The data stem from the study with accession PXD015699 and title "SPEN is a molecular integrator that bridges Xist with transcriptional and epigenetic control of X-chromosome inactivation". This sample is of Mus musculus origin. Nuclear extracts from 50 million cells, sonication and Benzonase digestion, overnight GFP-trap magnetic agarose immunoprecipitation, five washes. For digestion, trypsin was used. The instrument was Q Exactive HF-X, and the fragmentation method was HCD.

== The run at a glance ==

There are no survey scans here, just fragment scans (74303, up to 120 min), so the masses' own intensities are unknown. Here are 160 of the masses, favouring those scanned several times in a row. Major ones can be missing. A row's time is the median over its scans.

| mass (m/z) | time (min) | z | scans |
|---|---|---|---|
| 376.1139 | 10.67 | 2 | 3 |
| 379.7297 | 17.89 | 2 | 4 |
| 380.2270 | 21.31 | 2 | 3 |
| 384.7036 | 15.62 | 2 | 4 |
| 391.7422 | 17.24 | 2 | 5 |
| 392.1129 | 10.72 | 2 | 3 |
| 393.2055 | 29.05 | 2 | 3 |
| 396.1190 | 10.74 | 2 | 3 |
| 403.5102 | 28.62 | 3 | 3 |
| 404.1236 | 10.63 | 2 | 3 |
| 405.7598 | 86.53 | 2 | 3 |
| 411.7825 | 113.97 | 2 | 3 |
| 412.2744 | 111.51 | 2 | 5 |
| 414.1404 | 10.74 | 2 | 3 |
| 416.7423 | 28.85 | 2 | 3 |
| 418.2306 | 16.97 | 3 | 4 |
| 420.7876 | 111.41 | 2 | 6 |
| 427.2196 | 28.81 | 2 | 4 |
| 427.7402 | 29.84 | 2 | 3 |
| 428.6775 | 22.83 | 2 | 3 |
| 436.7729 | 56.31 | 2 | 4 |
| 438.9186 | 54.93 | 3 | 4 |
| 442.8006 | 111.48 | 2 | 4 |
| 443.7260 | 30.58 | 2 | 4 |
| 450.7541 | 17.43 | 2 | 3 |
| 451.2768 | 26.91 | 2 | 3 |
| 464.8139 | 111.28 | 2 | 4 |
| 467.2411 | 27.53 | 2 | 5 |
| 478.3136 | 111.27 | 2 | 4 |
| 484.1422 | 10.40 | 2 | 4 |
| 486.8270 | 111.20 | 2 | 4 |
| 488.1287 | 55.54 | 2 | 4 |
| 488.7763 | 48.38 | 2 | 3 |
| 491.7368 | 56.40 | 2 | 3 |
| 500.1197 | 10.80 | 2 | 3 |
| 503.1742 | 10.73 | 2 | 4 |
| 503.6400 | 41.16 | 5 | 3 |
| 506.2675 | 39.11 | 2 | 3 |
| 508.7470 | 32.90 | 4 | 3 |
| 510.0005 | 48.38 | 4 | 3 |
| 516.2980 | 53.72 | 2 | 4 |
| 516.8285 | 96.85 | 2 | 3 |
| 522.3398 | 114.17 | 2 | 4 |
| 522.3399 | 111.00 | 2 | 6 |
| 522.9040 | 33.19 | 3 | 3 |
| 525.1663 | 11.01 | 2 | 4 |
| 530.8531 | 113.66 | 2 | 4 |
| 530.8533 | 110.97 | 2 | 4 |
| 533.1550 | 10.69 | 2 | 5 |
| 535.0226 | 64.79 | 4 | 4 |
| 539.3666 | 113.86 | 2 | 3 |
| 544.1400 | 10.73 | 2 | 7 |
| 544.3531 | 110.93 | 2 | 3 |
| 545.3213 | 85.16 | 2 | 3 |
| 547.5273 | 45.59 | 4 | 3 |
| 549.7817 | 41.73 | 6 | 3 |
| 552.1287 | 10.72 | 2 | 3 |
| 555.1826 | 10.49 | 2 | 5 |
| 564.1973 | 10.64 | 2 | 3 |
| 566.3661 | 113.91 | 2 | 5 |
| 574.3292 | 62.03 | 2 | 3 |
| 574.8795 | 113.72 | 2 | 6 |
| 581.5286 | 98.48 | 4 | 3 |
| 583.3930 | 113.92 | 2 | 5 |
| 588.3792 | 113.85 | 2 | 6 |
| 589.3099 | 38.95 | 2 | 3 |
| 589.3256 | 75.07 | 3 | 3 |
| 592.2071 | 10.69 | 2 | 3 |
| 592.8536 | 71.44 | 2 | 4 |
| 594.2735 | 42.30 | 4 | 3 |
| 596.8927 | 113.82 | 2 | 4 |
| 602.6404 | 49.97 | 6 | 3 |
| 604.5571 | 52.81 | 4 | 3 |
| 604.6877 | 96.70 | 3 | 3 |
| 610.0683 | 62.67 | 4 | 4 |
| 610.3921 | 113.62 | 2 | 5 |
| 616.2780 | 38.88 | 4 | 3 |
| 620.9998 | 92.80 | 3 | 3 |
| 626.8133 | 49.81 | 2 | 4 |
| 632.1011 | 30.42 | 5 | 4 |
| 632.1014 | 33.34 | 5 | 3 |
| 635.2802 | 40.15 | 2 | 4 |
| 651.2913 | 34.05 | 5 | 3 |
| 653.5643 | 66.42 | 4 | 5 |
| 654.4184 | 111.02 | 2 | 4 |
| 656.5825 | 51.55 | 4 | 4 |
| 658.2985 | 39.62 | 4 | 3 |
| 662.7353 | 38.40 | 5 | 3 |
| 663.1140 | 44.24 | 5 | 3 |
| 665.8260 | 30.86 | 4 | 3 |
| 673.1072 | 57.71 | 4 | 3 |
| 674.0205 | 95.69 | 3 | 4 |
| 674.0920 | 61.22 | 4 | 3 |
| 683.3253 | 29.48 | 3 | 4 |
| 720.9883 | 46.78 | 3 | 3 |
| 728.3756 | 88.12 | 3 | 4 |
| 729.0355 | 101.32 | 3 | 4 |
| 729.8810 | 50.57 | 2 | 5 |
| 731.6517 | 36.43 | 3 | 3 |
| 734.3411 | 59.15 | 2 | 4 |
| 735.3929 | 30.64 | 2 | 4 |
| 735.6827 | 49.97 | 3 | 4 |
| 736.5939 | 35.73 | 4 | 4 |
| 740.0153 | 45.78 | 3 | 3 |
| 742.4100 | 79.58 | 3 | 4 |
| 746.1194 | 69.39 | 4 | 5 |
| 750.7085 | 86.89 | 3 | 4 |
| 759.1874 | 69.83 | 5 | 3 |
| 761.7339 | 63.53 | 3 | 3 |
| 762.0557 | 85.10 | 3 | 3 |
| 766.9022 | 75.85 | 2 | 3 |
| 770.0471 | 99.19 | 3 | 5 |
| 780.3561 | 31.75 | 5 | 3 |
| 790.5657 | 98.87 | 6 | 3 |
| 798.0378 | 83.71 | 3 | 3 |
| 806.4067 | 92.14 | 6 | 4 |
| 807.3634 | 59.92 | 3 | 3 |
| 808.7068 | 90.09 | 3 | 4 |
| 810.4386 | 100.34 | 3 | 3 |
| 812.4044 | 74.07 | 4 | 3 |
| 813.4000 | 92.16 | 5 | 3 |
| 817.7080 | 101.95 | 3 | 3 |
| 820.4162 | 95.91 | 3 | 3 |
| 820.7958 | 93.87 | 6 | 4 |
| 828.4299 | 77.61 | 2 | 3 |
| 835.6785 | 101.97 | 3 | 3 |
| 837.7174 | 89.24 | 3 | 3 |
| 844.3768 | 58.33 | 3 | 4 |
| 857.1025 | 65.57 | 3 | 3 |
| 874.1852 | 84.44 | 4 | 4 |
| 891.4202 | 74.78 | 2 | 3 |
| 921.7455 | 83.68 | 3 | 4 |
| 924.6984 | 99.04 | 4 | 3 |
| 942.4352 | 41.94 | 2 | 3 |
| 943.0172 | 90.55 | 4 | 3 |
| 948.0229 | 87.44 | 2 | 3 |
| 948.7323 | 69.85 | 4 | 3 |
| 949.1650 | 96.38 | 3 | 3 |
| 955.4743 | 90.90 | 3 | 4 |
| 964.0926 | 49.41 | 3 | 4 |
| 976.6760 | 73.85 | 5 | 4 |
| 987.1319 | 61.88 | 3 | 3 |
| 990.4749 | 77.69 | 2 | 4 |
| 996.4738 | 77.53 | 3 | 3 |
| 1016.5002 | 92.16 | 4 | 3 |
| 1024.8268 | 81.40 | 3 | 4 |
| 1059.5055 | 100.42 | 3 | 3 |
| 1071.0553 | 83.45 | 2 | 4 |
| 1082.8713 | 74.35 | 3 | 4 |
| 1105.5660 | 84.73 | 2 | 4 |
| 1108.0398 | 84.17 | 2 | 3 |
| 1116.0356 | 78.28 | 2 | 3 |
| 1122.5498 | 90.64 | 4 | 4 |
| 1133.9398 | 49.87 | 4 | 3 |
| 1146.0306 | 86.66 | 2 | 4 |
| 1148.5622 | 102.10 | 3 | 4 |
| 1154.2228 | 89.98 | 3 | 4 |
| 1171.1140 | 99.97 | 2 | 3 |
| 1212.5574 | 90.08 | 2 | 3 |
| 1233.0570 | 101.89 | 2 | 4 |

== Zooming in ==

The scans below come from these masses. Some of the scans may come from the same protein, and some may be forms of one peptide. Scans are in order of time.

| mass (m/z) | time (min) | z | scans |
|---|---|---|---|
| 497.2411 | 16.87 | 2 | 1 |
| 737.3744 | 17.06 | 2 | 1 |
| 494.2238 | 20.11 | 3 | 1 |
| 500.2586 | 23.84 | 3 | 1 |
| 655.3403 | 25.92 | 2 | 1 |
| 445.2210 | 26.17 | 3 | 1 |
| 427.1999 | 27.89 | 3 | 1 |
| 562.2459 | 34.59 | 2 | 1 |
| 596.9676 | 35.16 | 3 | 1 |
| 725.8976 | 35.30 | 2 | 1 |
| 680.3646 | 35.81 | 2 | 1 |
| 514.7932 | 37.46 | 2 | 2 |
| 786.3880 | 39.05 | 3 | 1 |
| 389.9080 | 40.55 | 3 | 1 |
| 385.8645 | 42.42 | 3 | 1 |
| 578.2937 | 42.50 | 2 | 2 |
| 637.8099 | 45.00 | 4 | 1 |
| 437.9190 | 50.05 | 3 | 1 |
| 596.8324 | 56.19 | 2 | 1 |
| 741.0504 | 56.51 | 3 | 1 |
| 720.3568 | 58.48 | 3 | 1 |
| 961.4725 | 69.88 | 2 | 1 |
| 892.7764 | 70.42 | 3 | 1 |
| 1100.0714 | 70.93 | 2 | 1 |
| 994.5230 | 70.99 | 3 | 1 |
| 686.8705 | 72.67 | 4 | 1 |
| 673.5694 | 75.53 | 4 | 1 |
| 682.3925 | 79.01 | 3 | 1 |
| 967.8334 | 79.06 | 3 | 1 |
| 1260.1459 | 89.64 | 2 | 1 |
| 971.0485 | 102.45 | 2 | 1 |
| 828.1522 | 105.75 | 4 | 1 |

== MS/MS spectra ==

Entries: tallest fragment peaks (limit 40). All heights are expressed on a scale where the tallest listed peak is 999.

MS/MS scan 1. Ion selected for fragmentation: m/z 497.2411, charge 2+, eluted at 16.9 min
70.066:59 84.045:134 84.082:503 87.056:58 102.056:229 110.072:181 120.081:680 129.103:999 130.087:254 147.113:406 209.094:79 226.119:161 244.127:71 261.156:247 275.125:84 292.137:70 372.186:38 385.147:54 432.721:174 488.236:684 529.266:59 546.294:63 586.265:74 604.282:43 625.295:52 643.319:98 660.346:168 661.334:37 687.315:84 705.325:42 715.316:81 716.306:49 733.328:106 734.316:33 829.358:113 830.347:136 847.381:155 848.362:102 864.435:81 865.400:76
Match: EGFNRENK
ID confidence: 99%
Protein: ATP-dependent RNA helicase DDX42 (Ddx42, Q810A7)
What each peak is:
84.045 → immonium E-18
84.082 → immonium K-17
87.056 → immonium N
102.056 → a1
120.081 → immonium F
129.103 → y1-18
130.087 → y1-17
147.113 → y1
244.127 → y2-17
261.156 → y2
372.186 → y3-18
432.721 → y7(2+)
488.236 → parent-18(2+)
604.282 → b5
643.319 → y5-17
660.346 → y5
715.316 → b6-18
716.306 → b6-17
733.328 → b6
829.358 → b7-18
830.347 → b7-17
864.435 → y7

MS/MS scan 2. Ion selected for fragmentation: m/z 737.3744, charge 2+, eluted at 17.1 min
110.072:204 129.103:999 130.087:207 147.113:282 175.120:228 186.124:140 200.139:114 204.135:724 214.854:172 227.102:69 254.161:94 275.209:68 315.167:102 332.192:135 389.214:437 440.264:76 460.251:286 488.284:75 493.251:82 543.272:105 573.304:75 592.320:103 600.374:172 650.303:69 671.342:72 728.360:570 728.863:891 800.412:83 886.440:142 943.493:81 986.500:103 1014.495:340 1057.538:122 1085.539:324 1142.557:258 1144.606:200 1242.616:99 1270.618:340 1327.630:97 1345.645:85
Match: RPSVGSQSSQAGQGK
ID confidence: 99%
Protein: Histone lysine demethylase PHF8 (Phf8, Q80TJ7)
What each peak is:
129.103 → y1-18
130.087 → y1-17
147.113 → y1
186.124 → y2-18
204.135 → y2
254.161 → b2
315.167 → y3-17
332.192 → y3
389.214 → y4
440.264 → b4
460.251 → y5
543.272 → b11(2+)
728.360 → parent-18(2+)
728.863 → parent-17(2+)
886.440 → b9
986.500 → a10
1014.495 → b10
1057.538 → a11
1085.539 → b11
1142.557 → b12
1242.616 → a13
1270.618 → b13
1327.630 → b14

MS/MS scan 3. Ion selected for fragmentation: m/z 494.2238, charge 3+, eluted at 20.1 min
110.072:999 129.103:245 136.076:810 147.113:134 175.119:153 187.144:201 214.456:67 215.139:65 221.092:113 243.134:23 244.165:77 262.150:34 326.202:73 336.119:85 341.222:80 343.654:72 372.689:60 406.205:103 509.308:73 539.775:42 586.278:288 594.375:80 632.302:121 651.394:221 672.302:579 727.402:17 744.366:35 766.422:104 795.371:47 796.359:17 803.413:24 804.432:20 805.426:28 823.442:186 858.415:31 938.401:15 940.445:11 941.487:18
Match: HGDGYRYPESGSR
ID confidence: 99%
Protein: ATP-dependent RNA helicase DDX42 (Ddx42, Q810A7)
What each peak is:
110.072 → immonium H
136.076 → immonium Y
175.119 → y1
262.150 → y2
343.654 → b6(2+)
406.205 → y4
586.278 → y10(2+)
632.302 → y6
672.302 → y12(2+)
795.371 → y7
Another precursor seems to contribute: YGDGPRPPK/2 at m/z 493.76, with y1 147.113, b2 221.092, y2 244.165, b3 336.119, y5 594.375, y6 651.394, y7 766.422, y8 823.442

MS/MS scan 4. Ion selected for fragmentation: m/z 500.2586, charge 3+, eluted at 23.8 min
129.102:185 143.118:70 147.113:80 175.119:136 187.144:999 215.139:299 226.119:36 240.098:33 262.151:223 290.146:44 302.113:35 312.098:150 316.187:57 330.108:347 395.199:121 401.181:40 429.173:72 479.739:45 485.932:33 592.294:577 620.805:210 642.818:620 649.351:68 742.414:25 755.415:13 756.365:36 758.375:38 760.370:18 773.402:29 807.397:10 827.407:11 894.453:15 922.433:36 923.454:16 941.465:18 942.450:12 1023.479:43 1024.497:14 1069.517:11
Match: TITPQNAPREESR
ID confidence: 99%
Protein: Bcl-2-associated transcription factor 1 (Bclaf1, Q8K019)
What each peak is:
175.119 → y1
187.144 → a2
215.139 → b2
226.119 → PQ internal
262.151 → y2
316.187 → b3
395.199 → y10(3+)
479.739 → y8(2+)
592.294 → y10(2+)
642.818 → y11(2+)
756.365 → y6-17
827.407 → y7-17

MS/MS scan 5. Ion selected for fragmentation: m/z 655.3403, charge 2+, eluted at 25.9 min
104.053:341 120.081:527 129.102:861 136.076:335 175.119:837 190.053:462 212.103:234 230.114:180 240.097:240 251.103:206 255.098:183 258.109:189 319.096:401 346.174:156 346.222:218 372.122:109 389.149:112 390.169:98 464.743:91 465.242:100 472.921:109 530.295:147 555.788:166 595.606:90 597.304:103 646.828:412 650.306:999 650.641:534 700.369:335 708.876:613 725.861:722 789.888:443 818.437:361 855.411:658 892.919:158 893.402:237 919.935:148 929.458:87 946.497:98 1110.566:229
Match: YSLQSAAGKDAAK
ID confidence: 90%
Protein: Sister chromatid cohesion protein PDS5 homolog B (Pds5b, Q4VA53)
What each peak is:
129.102 → y1-18
136.076 → immonium Y
212.103 → SAA-18 internal
230.114 → SAA internal
251.103 → b2
258.109 → DAA internal
346.174 → b3-18
464.743 → y10-18(2+)
465.242 → y10-17(2+)
530.295 → y11(2+)
646.828 → parent-17(2+)
818.437 → y9
946.497 → y10

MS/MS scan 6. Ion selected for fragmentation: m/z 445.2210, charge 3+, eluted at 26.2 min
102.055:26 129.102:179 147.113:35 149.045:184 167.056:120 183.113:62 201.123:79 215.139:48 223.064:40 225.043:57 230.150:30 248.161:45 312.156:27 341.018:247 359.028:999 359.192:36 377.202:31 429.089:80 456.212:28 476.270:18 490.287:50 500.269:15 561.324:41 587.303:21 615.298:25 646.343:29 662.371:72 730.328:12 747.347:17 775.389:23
Match: KLEEDDQTKDI
ID confidence: 90%
Protein: YEATS domain-containing protein 4 (Yeats4, Q9CR11)
What each peak is:
102.055 → immonium E
476.270 → y4
500.269 → b4
587.303 → y5-17
615.298 → b5
730.328 → b6
Another precursor seems to contribute: EVTAIETK/2 at m/z 445.75, with y1 147.113, y2 248.161, y3 377.202, y4 490.287, y5 561.324, y6 662.371

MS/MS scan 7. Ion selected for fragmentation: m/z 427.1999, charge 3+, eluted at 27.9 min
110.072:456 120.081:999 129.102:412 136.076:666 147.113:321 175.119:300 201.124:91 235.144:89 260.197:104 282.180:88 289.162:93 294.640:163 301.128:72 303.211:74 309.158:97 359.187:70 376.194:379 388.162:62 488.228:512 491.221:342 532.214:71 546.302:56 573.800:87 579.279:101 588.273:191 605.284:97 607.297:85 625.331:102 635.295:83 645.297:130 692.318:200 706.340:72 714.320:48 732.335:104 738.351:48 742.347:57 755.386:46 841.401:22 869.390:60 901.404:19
Match: RMAEFGPDSGGR
ID confidence: 99%
Protein: YEATS domain-containing protein 4 (Yeats4, Q9CR11)
What each peak is:
120.081 → immonium F
175.119 → y1
289.162 → y3
294.640 → y6(2+)
359.187 → b3
376.194 → y4
488.228 → b4
491.221 → y5
588.273 → y6
635.295 → b5
645.297 → y7
692.318 → b6

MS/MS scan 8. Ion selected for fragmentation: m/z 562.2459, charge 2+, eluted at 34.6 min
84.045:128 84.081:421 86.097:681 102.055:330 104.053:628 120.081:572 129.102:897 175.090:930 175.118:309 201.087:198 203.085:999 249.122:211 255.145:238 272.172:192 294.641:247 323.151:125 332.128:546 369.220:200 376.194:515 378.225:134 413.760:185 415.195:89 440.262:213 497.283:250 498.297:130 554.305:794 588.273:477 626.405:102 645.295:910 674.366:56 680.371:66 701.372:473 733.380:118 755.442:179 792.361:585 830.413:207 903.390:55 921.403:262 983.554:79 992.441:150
Compared with scan 7, the neutral mass is about 156.10 Da lighter. Shared peaks include scan 7's y1, y4, y6, y6(2+) and y7. Shifted by that mass: that scan's b3 to 203.085 (b2 here), b4 to 332.128 (b3 here).
Match: MAEFGPDSGGR
ID confidence: 99%
Protein: YEATS domain-containing protein 4 (Yeats4, Q9CR11)
What each peak is:
84.045 → immonium E-18
102.055 → immonium E
104.053 → immonium M
120.081 → immonium F
175.090 → a2
175.118 → y1
201.087 → AE internal
203.085 → b2
294.641 → y6(2+)
323.151 → y7(2+)
332.128 → b3
376.194 → y4
588.273 → y6
645.295 → y7
792.361 → y8
903.390 → y9-18
921.403 → y9
992.441 → y10
Another precursor seems to contribute: LIRDKEVEFGGPAPR/3 at m/z 561.98, with y2 272.172, y4 440.262, y5 497.283, y6 554.305, y7 701.372, b6 755.442, y8 830.413, b8 983.554

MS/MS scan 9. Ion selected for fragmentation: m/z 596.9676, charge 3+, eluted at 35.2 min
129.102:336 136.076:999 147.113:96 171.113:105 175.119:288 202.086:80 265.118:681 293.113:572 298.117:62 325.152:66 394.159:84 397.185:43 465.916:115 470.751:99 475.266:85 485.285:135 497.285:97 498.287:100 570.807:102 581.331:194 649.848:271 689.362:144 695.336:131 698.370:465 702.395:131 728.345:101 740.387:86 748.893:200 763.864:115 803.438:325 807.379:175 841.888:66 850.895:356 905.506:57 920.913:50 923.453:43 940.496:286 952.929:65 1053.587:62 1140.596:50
Match: YETPSASLHTQVQTAR
ID confidence: 99%
Protein: Adrenocortical dysplasia protein (Acd, Q5EE38)
What each peak is:
136.076 → immonium Y
175.119 → y1
265.118 → a2
293.113 → b2
394.159 → b3
465.916 → y13(3+)
470.751 → y8(2+)
475.266 → y4
570.807 → y10(2+)
649.848 → y12(2+)
689.362 → y13-18(2+)
698.370 → y13(2+)
702.395 → y6
740.387 → y14-17(2+)
748.893 → y14(2+)
763.864 → b14-17(2+)
803.438 → y7
923.453 → y8-17
940.496 → y8
1053.587 → y9
1140.596 → y10

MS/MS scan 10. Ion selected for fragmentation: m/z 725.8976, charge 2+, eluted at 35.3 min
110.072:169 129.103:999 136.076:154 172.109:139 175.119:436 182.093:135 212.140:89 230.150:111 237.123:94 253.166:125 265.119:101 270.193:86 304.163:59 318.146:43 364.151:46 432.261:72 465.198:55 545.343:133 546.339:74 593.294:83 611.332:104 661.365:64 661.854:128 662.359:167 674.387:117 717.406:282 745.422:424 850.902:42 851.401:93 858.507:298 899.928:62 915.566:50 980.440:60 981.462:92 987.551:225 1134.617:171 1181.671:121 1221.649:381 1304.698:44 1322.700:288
Match: KTSFEIAELKER
ID confidence: 99%
Protein: YEATS domain-containing protein 4 (Yeats4, Q9CR11)
What each peak is:
175.119 → y1
212.140 → b2-18
230.150 → b2
304.163 → y2
364.151 → SFE internal
432.261 → y3
465.198 → TSFE internal
545.343 → y4
593.294 → b5
611.332 → y10(2+)
661.854 → y11(2+)
662.359 → y11(2+) iso1
674.387 → y5
745.422 → y6
858.507 → y7
987.551 → y8
1134.617 → y9
1221.649 → y10
1304.698 → y11-18
1322.700 → y11

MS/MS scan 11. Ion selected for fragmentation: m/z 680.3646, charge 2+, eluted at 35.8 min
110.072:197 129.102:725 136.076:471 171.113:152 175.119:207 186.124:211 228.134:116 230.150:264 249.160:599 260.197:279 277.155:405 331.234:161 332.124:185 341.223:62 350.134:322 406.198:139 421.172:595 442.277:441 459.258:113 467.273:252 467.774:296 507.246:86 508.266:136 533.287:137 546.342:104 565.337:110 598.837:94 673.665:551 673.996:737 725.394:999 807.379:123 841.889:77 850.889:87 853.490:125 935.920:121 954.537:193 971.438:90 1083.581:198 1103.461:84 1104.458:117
Match: YLETKPADLGPR
ID confidence: 99%
Protein: tRNA-dihydrouridine(47) synthase [NAD(P)(+)]-like (Dus3l, Q91XI1)
What each peak is:
136.076 → immonium Y
175.119 → y1
249.160 → a2
277.155 → b2
406.198 → b3
442.277 → y4
507.246 → b4
533.287 → y10-18(2+)
598.837 → y11(2+)
725.394 → y7
853.490 → y8
954.537 → y9
1083.581 → y10

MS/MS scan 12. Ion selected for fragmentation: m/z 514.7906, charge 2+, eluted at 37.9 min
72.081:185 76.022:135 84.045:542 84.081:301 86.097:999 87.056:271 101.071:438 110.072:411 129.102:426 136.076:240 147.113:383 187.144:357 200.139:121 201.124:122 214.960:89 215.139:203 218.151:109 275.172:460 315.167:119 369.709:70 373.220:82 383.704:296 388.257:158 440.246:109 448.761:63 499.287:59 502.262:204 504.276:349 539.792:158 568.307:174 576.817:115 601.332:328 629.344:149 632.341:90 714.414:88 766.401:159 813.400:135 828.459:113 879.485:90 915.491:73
Match: LSNLVETPR
ID confidence: 99%
Protein: Histone lysine demethylase PHF8 (Phf8, Q80TJ7)
What each peak is:
72.081 → immonium V
84.045 → immonium E-18
86.097 → immonium L/I
87.056 → immonium N
201.124 → b2
315.167 → b3
373.220 → y3
502.262 → y4
601.332 → y5
714.414 → y6
828.459 → y7
915.491 → y8

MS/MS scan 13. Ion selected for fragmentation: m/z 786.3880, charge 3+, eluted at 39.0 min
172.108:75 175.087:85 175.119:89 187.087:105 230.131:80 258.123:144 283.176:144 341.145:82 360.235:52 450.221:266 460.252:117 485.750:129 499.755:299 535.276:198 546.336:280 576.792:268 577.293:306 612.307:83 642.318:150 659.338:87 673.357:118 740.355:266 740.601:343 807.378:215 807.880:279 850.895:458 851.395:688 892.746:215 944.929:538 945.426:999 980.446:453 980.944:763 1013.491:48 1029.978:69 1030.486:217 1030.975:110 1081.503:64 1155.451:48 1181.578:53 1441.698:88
Match: AWNDTTKVPGADAQTQNVNQAK
ID confidence: 60%
Protein: Melanoma-associated antigen D1 (Maged1, Q9QYH6), if the peptide is right
What each peak is:
230.131 → a2
258.123 → b2
450.221 → b8-17(2+)
460.252 → y4
673.357 → y6
1013.491 → b9
1441.698 → y14

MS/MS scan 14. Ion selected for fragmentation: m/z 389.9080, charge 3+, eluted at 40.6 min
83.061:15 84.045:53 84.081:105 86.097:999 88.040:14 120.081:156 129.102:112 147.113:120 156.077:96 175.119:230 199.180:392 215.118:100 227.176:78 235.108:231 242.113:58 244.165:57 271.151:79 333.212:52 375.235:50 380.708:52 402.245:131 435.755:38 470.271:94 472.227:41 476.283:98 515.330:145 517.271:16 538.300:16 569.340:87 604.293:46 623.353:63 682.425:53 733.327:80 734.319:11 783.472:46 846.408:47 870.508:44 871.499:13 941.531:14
Match: LLASTLVHSVK
ID confidence: 99%
Protein: Bcl-2-associated transcription factor 1 (Bclaf1, Q8K019)
What each peak is:
84.081 → immonium K-17
86.097 → immonium L/I
129.102 → y1-18
147.113 → y1
199.180 → a2
227.176 → b2
333.212 → y3
435.755 → y8(2+)
470.271 → y4
569.340 → y5
682.425 → y6
783.472 → y7
870.508 → y8

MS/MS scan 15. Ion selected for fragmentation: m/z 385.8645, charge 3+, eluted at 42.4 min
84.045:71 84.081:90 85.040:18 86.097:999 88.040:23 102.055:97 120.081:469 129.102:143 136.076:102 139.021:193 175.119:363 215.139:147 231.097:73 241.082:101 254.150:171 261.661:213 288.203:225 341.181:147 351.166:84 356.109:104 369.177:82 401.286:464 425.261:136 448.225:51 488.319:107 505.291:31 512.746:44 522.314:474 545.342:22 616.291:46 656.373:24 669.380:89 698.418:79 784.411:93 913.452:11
Match: IEEDFPHIR
ID confidence: 99%
Protein: Sister chromatid cohesion protein PDS5 homolog B (Pds5b, Q4VA53)
What each peak is:
84.045 → immonium E-18
86.097 → immonium L/I
88.040 → immonium D
102.055 → immonium E
120.081 → immonium F
175.119 → y1
215.139 → a2
261.661 → y4(2+)
288.203 → y2
425.261 → y3
448.225 → y7-18(2+)
505.291 → y4-17
512.746 → y8-18(2+)
522.314 → y4
669.380 → y5
784.411 → y6
913.452 → y7

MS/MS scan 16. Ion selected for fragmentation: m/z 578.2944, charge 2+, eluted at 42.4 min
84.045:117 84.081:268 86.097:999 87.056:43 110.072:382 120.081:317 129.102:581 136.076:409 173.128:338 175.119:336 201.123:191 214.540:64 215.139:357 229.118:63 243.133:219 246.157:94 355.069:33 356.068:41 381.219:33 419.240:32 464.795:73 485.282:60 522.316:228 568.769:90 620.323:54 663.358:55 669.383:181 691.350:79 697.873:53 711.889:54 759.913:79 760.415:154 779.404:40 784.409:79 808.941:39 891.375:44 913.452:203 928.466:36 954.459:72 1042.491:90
The same neutral mass as scan 15, at another charge and at about the same time. The peaks in common include scan 15's y1, y4, y5, y6 and y7.
Match: IEEDFPHIR
ID confidence: 99%
Protein: Sister chromatid cohesion protein PDS5 homolog B (Pds5b, Q4VA53)
What each peak is:
84.045 → immonium E-18
86.097 → immonium L/I
110.072 → immonium H
120.081 → immonium F
175.119 → y1
215.139 → a2
243.133 → b2
522.316 → y4
669.383 → y5
784.409 → y6
913.452 → y7
1042.491 → y8

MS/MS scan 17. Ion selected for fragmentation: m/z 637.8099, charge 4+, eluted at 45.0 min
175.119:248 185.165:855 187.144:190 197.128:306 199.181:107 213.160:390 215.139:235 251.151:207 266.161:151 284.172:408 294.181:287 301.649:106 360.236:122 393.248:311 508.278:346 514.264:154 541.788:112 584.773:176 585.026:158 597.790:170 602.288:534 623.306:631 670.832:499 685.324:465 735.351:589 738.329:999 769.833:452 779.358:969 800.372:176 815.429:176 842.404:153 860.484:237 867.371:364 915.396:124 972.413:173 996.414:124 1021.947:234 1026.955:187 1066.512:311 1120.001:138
Match: LVPPVVDDDEEEERQIGNTEHK
ID confidence: 90%
Protein: Sister chromatid cohesion protein PDS5 homolog B (Pds5b, Q4VA53)
What each peak is:
185.165 → a2
197.128 → VP internal
213.160 → b2
266.161 → y2-18
284.172 → y2
294.181 → VPP internal
393.248 → VPPV internal
508.278 → PPVVD internal
514.264 → y4
541.788 → y9(2+)
584.773 → y20(4+)
585.026 → y20(4+) iso1
597.790 → y10-17(2+)
623.306 → PPVVDD internal
670.832 → y11(2+)
685.324 → y6
735.351 → y12(2+)
779.358 → y20(3+)
972.413 → y16(2+)
1021.947 → y17(2+)
1120.001 → y19(2+)

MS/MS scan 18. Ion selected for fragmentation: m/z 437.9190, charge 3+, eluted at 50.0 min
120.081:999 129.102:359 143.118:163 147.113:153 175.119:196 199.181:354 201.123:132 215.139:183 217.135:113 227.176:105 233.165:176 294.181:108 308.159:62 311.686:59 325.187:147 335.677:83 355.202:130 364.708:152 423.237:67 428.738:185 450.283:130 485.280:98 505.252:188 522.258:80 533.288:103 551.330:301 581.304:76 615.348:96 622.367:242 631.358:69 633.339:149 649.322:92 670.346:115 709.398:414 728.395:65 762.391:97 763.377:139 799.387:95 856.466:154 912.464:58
Match: QTLLFSATFRK
ID confidence: 99%
Protein: ATP-dependent RNA helicase DDX42 (Ddx42, Q810A7)
What each peak is:
120.081 → immonium F
129.102 → y1-18
147.113 → y1
199.181 → LL-28 internal
215.139 → TL internal
227.176 → LL internal
311.686 → y5(2+)
325.187 → b3-18
355.202 → y6(2+)
428.738 → y7(2+)
450.283 → y3
485.280 → y8(2+)
551.330 → y4
622.367 → y5
709.398 → y6
856.466 → y7

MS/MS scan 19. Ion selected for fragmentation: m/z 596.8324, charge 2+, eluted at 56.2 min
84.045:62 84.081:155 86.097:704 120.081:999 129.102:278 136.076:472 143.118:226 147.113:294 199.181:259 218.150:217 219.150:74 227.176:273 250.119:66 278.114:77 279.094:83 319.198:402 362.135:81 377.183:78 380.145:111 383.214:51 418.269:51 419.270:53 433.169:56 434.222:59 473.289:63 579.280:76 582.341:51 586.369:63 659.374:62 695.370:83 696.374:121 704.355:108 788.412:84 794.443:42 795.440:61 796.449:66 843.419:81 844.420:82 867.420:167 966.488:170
Match: ILVYSLEAER
ID confidence: 70%
Protein: F-box/WD repeat-containing protein 8 (Fbxw8, Q8BIA4), if the peptide is right
What each peak is:
84.045 → immonium E-18
86.097 → immonium L/I
136.076 → immonium Y
199.181 → a2
227.176 → b2
704.355 → y6
867.420 → y7
966.488 → y8

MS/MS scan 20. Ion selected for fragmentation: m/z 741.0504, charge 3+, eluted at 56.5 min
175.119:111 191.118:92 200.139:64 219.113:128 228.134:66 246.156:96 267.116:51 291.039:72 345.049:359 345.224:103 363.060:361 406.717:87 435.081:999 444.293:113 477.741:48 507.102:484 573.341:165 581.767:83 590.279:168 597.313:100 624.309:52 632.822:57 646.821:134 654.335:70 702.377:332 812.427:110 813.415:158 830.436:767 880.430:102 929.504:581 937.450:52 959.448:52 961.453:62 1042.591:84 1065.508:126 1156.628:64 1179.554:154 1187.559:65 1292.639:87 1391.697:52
Match: FAGAHLGPEGQNLVQEEVVAR
ID confidence: 99%
Protein: tRNA-dihydrouridine(47) synthase [NAD(P)(+)]-like (Dus3l, Q91XI1)
What each peak is:
175.119 → y1
191.118 → a2
200.139 → NL-28 internal
219.113 → b2
228.134 → NL internal
246.156 → y2
345.224 → y3
406.717 → y7-18(2+)
444.293 → y4
573.341 → y5
581.767 → b12-17(2+)
590.279 → b12(2+)
597.313 → b6
646.821 → b13(2+)
654.335 → b7
702.377 → y6
812.427 → y7-18
813.415 → y7-17
830.436 → y7
880.430 → b9
929.504 → y8
937.450 → b10
1042.591 → y9
1065.508 → b11
1156.628 → y10
1179.554 → b12
1292.639 → b13
1391.697 → b14

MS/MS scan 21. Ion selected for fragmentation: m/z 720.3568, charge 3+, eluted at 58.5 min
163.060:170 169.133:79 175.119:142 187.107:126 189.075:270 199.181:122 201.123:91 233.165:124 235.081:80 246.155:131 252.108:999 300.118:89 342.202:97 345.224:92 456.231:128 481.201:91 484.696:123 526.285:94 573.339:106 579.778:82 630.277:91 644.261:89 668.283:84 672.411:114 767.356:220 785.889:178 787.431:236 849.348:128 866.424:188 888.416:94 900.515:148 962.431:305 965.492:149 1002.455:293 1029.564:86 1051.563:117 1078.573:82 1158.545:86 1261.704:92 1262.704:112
Match: DVEHYVGSDKEIDVIDVAR
ID confidence: 99%
Protein: Histone lysine demethylase PHF8 (Phf8, Q80TJ7)
What each peak is:
175.119 → y1
187.107 → a2
246.155 → y2
345.224 → y3
481.201 → b4
573.339 → y5
630.277 → b11(2+)
644.261 → b5
672.411 → y6
787.431 → y7
900.515 → y8
1029.564 → y9

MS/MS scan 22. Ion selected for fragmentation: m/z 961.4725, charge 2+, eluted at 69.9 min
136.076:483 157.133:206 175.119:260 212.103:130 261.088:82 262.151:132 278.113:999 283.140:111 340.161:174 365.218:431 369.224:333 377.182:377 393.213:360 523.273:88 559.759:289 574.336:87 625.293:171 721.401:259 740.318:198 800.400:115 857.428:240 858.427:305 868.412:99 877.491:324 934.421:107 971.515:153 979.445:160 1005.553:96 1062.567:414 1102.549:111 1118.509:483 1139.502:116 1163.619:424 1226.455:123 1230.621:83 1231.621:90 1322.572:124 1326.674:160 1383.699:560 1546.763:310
Match: HKLPDCSLRLYGSSCSR
ID confidence: 90%
Protein: Terminal uridylyltransferase 7 (Tut7, Q5BLK4)
What each peak is:
136.076 → immonium Y
175.119 → y1
262.151 → y2
1163.619 → b10
1326.674 → b11
1383.699 → b12

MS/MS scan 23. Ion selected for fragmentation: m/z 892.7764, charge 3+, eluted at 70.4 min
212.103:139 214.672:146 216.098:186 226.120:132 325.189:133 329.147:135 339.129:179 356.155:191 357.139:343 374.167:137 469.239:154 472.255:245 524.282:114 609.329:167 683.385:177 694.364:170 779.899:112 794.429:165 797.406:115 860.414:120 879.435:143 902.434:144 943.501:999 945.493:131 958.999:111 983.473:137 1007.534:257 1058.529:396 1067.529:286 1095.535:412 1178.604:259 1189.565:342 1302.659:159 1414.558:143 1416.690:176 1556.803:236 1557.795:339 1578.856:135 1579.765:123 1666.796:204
Match: QSSALGPAGQLSYNLMDPYSHQALK
ID confidence: 90%
Protein: Histone lysine demethylase PHF8 (Phf8, Q80TJ7)
What each peak is:
216.098 → b2
226.120 → GPA internal
356.155 → b4-18
357.139 → b4-17
374.167 → b4
469.239 → b5-18
472.255 → y8(2+)
683.385 → y6
879.435 → b10-18
943.501 → y8
1058.529 → y9
1095.535 → y20(2+)
1178.604 → y22-18(2+)
1189.565 → y10
1302.659 → y11
1416.690 → y12
1579.765 → y13
1666.796 → y14

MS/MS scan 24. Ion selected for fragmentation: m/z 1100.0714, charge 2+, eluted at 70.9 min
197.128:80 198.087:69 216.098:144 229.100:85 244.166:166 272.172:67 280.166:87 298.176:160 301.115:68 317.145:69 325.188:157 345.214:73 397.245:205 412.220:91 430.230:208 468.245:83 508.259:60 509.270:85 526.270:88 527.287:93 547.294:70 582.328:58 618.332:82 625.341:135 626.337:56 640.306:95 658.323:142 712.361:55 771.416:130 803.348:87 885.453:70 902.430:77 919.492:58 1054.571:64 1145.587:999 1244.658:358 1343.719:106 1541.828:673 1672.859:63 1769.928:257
Match: LTQSPMPTVVPETTVAMATPK
ID confidence: 99%
Protein: tRNA-dihydrouridine(47) synthase [NAD(P)(+)]-like (Dus3l, Q91XI1)
What each peak is:
197.128 → b2-18
198.087 → QS-18 internal
216.098 → QS internal
229.100 → PM internal
244.166 → y2
280.166 → PTV-18 internal
298.176 → PTV internal
317.145 → TQS internal
325.188 → b3-18
345.214 → y3
397.245 → PTVV internal
412.220 → b4-18
430.230 → b4
509.270 → b5-18
526.270 → PMPTV internal
527.287 → b5
547.294 → y5
618.332 → y6
625.341 → PMPTVV internal
640.306 → b6-18
658.323 → b6
771.416 → y15(2+)
885.453 → y17(2+)
919.492 → y9
1054.571 → b10
1145.587 → y11
1244.658 → y12
1343.719 → y13
1541.828 → y15
1672.859 → y16
1769.928 → y17

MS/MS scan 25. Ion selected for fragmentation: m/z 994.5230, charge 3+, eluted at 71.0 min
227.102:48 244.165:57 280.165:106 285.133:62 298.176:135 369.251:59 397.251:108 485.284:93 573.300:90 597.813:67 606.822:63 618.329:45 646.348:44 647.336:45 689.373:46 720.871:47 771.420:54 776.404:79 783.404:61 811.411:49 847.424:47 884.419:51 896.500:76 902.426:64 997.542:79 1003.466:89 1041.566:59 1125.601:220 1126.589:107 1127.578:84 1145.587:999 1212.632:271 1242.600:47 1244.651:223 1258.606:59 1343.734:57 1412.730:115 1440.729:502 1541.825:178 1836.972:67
Against scan 24, the neutral mass is about 782.42 Da heavier. The peaks in common include that scan's y2, y6, y11, y12, y13, y15 and y15(2+). Moved by the same mass: that scan's b4 to 1212.632 (b11 here), b6 to 1440.729 (b13 here), b10 to 1836.972 (b17 here).
Match: AEQALNRLTQSPMPTVVPETTVAMATPK
ID confidence: 90%
Protein: tRNA-dihydrouridine(47) synthase [NAD(P)(+)]-like (Dus3l, Q91XI1)
What each peak is:
227.102 → PE internal
244.165 → y2
280.165 → PTV-18 internal
298.176 → PTV internal
485.284 → NRLT internal
573.300 → y11(2+)
597.813 → b11-18(2+)
606.822 → b11(2+)
618.329 → y6
646.348 → b12-18(2+)
720.871 → b13(2+)
771.420 → y15(2+)
783.404 → b7
811.411 → b15-17(2+)
896.500 → b8
997.542 → b9
1125.601 → b10
1127.578 → y11-18
1145.587 → y11
1212.632 → b11
1244.651 → y12
1343.734 → y13
1412.730 → a13
1440.729 → b13
1541.825 → y15
1836.972 → b17

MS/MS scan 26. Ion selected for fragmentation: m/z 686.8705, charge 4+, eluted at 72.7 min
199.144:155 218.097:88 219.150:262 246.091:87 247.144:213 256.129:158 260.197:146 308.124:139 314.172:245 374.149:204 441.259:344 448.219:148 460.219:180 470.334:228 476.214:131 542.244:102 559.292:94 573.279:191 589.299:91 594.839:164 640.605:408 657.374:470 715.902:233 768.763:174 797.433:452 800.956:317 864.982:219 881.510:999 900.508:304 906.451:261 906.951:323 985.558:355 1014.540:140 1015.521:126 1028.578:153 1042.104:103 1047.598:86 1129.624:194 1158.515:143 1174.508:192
Match: GEPASGYLGLAQGLLEGAGRPPAPRPGR
ID confidence: 90%
Protein: F-box/WD repeat-containing protein 8 (Fbxw8, Q8BIA4)
What each peak is:
256.129 → a3
308.124 → SGY internal
476.214 → PASGY internal
589.299 → PASGYL internal
594.839 → y12(2+)
657.374 → y20(3+)
715.902 → y14(2+)
797.433 → y24(3+)
800.956 → y16(2+)
864.982 → y17(2+)
900.508 → y18(2+)
985.558 → y20(2+)
1042.104 → y21(2+)

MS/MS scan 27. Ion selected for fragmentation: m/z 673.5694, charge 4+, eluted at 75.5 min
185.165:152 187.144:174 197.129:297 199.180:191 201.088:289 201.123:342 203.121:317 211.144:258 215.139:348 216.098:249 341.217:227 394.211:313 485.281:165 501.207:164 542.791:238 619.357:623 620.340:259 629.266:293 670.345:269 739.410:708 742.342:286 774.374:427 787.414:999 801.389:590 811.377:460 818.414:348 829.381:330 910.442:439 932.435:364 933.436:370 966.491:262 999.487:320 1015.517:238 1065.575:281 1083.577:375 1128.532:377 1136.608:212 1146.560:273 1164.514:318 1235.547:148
Match: AYHEQLSVAEITNACFE[Dehydrated]PANQM[Oxidation]VK
ID confidence: 20%
Next best: AYHEQLSVAEIT[Dehydrated]NACFEPANQM[Oxidation]VK (10%)
Protein: Tubulin alpha-1A chain (Tuba1a, P68369) (or a close relative), if the peptide is right
What each peak is under the best match:
501.207 → b4
629.266 → b5
739.410 → y7-64
742.342 → b6
801.389 → a7
811.377 → b7-18
829.381 → b7
910.442 → b8-18
999.487 → b9
1128.532 → b10
1164.514 → y10
1235.547 → y11

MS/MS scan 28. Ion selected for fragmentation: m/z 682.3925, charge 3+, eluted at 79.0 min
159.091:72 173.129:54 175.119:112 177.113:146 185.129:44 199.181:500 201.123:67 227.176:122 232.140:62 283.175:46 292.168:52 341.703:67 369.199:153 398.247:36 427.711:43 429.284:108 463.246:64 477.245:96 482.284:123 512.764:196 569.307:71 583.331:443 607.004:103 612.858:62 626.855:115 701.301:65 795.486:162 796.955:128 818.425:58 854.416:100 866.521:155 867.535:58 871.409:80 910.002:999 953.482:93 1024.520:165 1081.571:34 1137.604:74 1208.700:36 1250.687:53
Match: LLPELRDWGVALVTLHGR
ID confidence: 99%
Protein: tRNA-dihydrouridine(47) synthase [NAD(P)(+)]-like (Dus3l, Q91XI1)
What each peak is:
159.091 → immonium W
173.129 → VT-28 internal
175.119 → y1
185.129 → AL internal
199.181 → a2
201.123 → VT internal
227.176 → b2
232.140 → y2
292.168 → y5(2+)
341.703 → y6(2+)
369.199 → y3
398.247 → y7(2+)
482.284 → y4
583.331 → y5
607.004 → y16(3+)
795.486 → y7
796.955 → y14(2+)
866.521 → y8
910.002 → y16(2+)
1208.700 → y11
1250.687 → b11

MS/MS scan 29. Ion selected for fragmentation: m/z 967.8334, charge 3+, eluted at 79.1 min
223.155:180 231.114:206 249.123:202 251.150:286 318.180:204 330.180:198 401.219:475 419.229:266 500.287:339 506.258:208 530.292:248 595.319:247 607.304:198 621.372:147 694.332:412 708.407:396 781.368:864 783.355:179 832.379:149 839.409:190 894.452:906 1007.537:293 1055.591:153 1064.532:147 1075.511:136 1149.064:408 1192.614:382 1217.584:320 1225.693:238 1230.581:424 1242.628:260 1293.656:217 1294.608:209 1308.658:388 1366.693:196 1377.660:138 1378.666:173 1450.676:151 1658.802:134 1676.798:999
Match: AVFTVSGSLLHIPEGEEQILSSTGSSQK
ID confidence: 90%
Protein: Adrenocortical dysplasia protein (Acd, Q5EE38)
What each peak is:
223.155 → LH-28 internal
231.114 → FT-18 internal
249.123 → FT internal
251.150 → LH internal
318.180 → b3
401.219 → b4-18
419.229 → b4
500.287 → b5-18
506.258 → y5
607.304 → y6
694.332 → y7
781.368 → y8
894.452 → y9
1007.537 → y10
1225.693 → b12
1676.798 → y16

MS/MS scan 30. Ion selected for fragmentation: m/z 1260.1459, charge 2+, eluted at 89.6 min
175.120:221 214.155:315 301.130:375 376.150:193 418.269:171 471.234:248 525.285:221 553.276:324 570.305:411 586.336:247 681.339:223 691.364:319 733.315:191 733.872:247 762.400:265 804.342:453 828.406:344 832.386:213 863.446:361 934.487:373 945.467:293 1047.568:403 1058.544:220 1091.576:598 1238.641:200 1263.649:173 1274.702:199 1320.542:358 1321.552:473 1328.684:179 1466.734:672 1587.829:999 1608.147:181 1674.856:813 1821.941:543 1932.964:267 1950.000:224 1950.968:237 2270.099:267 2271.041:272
Match: GLWNVQFSPTDQVLATASADGTIK
ID confidence: 99%
Protein: Transducin beta-like protein 3 (Tbl3, Q8C4J7)
What each peak is:
301.130 → WN internal
418.269 → y4
471.234 → b4
553.276 → b5-17
570.305 → b5
681.339 → b6-17
691.364 → y7
762.400 → y8
828.406 → b7-17
863.446 → y9
934.487 → y10
1047.568 → y11
1274.702 → y13
1587.829 → y16
1674.856 → y17
1821.941 → y18
1932.964 → y19-17
1950.000 → y19

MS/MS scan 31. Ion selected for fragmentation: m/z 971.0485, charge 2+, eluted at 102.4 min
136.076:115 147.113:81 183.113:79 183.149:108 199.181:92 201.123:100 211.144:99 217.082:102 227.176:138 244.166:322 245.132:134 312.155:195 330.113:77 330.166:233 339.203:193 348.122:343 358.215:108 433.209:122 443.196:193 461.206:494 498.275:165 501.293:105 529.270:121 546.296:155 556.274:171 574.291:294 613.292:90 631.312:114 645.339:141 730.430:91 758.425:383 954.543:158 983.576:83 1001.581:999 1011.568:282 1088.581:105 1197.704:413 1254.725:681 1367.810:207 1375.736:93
Match: ISEMLLGPVPPGFVFLPK
ID confidence: 99%
Protein: tRNA-dihydrouridine(47) synthase [NAD(P)(+)]-like (Dus3l, Q91XI1)
What each peak is:
147.113 → y1
183.113 → b2-18
183.149 → LP-28 internal
199.181 → LL-28 internal
201.123 → b2
211.144 → LP internal
217.082 → SE internal
227.176 → LL internal
244.166 → y2
245.132 → ML internal
312.155 → b3-18
330.113 → SEM-18 internal
330.166 → b3
348.122 → SEM internal
358.215 → MLL internal
433.209 → a4
443.196 → b4-18
461.206 → b4
498.275 → PPGFV internal
501.293 → y9(2+)
546.296 → a5
574.291 → b5
645.339 → PPGFVF internal
1001.581 → y9
1197.704 → y11
1254.725 → y12
1367.810 → y13

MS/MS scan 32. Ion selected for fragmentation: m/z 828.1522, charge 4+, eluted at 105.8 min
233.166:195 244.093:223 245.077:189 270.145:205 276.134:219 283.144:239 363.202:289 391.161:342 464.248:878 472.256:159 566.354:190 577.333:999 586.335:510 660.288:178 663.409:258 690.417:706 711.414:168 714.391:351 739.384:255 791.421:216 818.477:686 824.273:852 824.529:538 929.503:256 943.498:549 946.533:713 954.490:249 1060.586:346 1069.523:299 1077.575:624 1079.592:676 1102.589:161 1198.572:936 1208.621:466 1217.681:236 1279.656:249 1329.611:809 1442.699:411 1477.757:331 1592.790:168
Match: KTVVSEFYDEMIFQDPTAMMQQLLTTSR
ID confidence: 99%
Protein: YEATS domain-containing protein 4 (Yeats4, Q9CR11)
What each peak is:
244.093 → QD internal
245.077 → DE internal
270.145 → PTA internal
276.134 → FQ internal
363.202 → y3
391.161 → FQD internal
464.248 → y4
577.333 → y5
660.288 → PTAMMQ internal
690.417 → y6
739.384 → y13(2+)
818.477 → y7
929.503 → y8-17
946.533 → y8
954.490 → b8
1069.523 → b9
1077.575 → y9
1198.572 → b10
1208.621 → y10
1279.656 → y11
1329.611 → b11
1442.699 → b12
1477.757 → y13
1592.790 → y14

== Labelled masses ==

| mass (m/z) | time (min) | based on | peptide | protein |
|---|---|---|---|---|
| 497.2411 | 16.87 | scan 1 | EGFNRENK | Ddx42 |
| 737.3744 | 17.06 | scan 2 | RPSVGSQSSQAGQGK | Phf8 |
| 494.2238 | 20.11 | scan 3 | HGDGYRYPESGSR | Ddx42 |
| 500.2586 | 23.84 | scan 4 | TITPQNAPREESR | Bclaf1 |
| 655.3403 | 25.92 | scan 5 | YSLQSAAGKDAAK | Pds5b |
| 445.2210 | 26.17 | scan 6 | KLEEDDQTKDI | Yeats4 |
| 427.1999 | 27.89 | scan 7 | RMAEFGPDSGGR | Yeats4 |
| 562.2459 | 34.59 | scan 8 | MAEFGPDSGGR | Yeats4 |
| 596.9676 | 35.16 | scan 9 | YETPSASLHTQVQTAR | Acd |
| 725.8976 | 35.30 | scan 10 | KTSFEIAELKER | Yeats4 |
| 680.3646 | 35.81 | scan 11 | YLETKPADLGPR | Dus3l |
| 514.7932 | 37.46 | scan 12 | LSNLVETPR | Phf8 |
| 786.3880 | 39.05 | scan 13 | AWNDTTKVPGADAQTQNVNQAK (uncertain) | Maged1, if the peptide is right |
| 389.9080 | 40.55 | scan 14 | LLASTLVHSVK | Bclaf1 |
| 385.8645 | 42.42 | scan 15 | IEEDFPHIR | Pds5b |
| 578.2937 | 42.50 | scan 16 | IEEDFPHIR | Pds5b |
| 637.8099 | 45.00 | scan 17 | LVPPVVDDDEEEERQIGNTEHK | Pds5b |
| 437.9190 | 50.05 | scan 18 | QTLLFSATFRK | Ddx42 |
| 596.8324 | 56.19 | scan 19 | ILVYSLEAER (uncertain) | Fbxw8, if the peptide is right |
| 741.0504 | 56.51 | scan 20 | FAGAHLGPEGQNLVQEEVVAR | Dus3l |
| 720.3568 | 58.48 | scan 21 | DVEHYVGSDKEIDVIDVAR | Phf8 |
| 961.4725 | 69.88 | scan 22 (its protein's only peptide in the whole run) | HKLPDCSLRLYGSSCSR | Tut7 (rests on one peptide) |
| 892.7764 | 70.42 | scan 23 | QSSALGPAGQLSYNLMDPYSHQALK | Phf8 |
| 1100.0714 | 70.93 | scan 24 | LTQSPMPTVVPETTVAMATPK | Dus3l |
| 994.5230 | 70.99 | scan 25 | AEQALNRLTQSPMPTVVPETTVAMATPK | Dus3l |
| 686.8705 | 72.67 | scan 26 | GEPASGYLGLAQGLLEGAGRPPAPRPGR | Fbxw8 |
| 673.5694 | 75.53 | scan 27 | AYHEQLSVAEITNACFE[Dehydrated]PANQM[Oxidation]VK (only a guess) | Tuba1a (or a close relative), if the peptide is right |
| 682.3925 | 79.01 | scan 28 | LLPELRDWGVALVTLHGR | Dus3l |
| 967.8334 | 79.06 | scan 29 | AVFTVSGSLLHIPEGEEQILSSTGSSQK | Acd |
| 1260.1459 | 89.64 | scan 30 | GLWNVQFSPTDQVLATASADGTIK | Tbl3 |
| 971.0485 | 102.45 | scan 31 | ISEMLLGPVPPGFVFLPK | Dus3l |
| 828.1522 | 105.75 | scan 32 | KTVVSEFYDEMIFQDPTAMMQQLLTTSR | Yeats4 |

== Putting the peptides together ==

- Scans 1, 3 and 18: 3 peptides of ATP-dependent RNA helicase DDX42 (Ddx42, Q810A7). These scans cover residues 433-443, 835-847 and 883-890 of its 929 residues.
- Scans 2, 12, 21 and 23: 4 peptides of Histone lysine demethylase PHF8 (Phf8, Q80TJ7). These scans cover residues 146-164, 200-208, 510-534 and 982-996 of its 1023 residues.
- Scans 4 and 14: 2 peptides of Bcl-2-associated transcription factor 1 (Bclaf1, Q8K019). These scans cover residues 303-315 and 568-578 of its 919 residues.
- Scans 5, 15, 16 and 17: 3 peptides of Sister chromatid cohesion protein PDS5 homolog B (Pds5b, Q4VA53). These scans cover residues 419-431, 699-707 and 1317-1338 of its 1446 residues.
- Scans 6, 7, 8, 10 and 32: 5 peptides of YEATS domain-containing protein 4 (Yeats4, Q9CR11). These scans cover residues 4-15, 132-159, 189-200 and 217-227 of its 227 residues.
- Scans 9 and 29: 2 peptides of Adrenocortical dysplasia protein (Acd, Q5EE38). These scans cover residues 216-243 and 378-393 of its 416 residues.
- Scans 11, 20, 24, 25, 28 and 31: 6 peptides of tRNA-dihydrouridine(47) synthase [NAD(P)(+)]-like (Dus3l, Q91XI1). These scans cover residues 139-150, 168-188, 217-244, 437-454 and 613-630 of its 637 residues.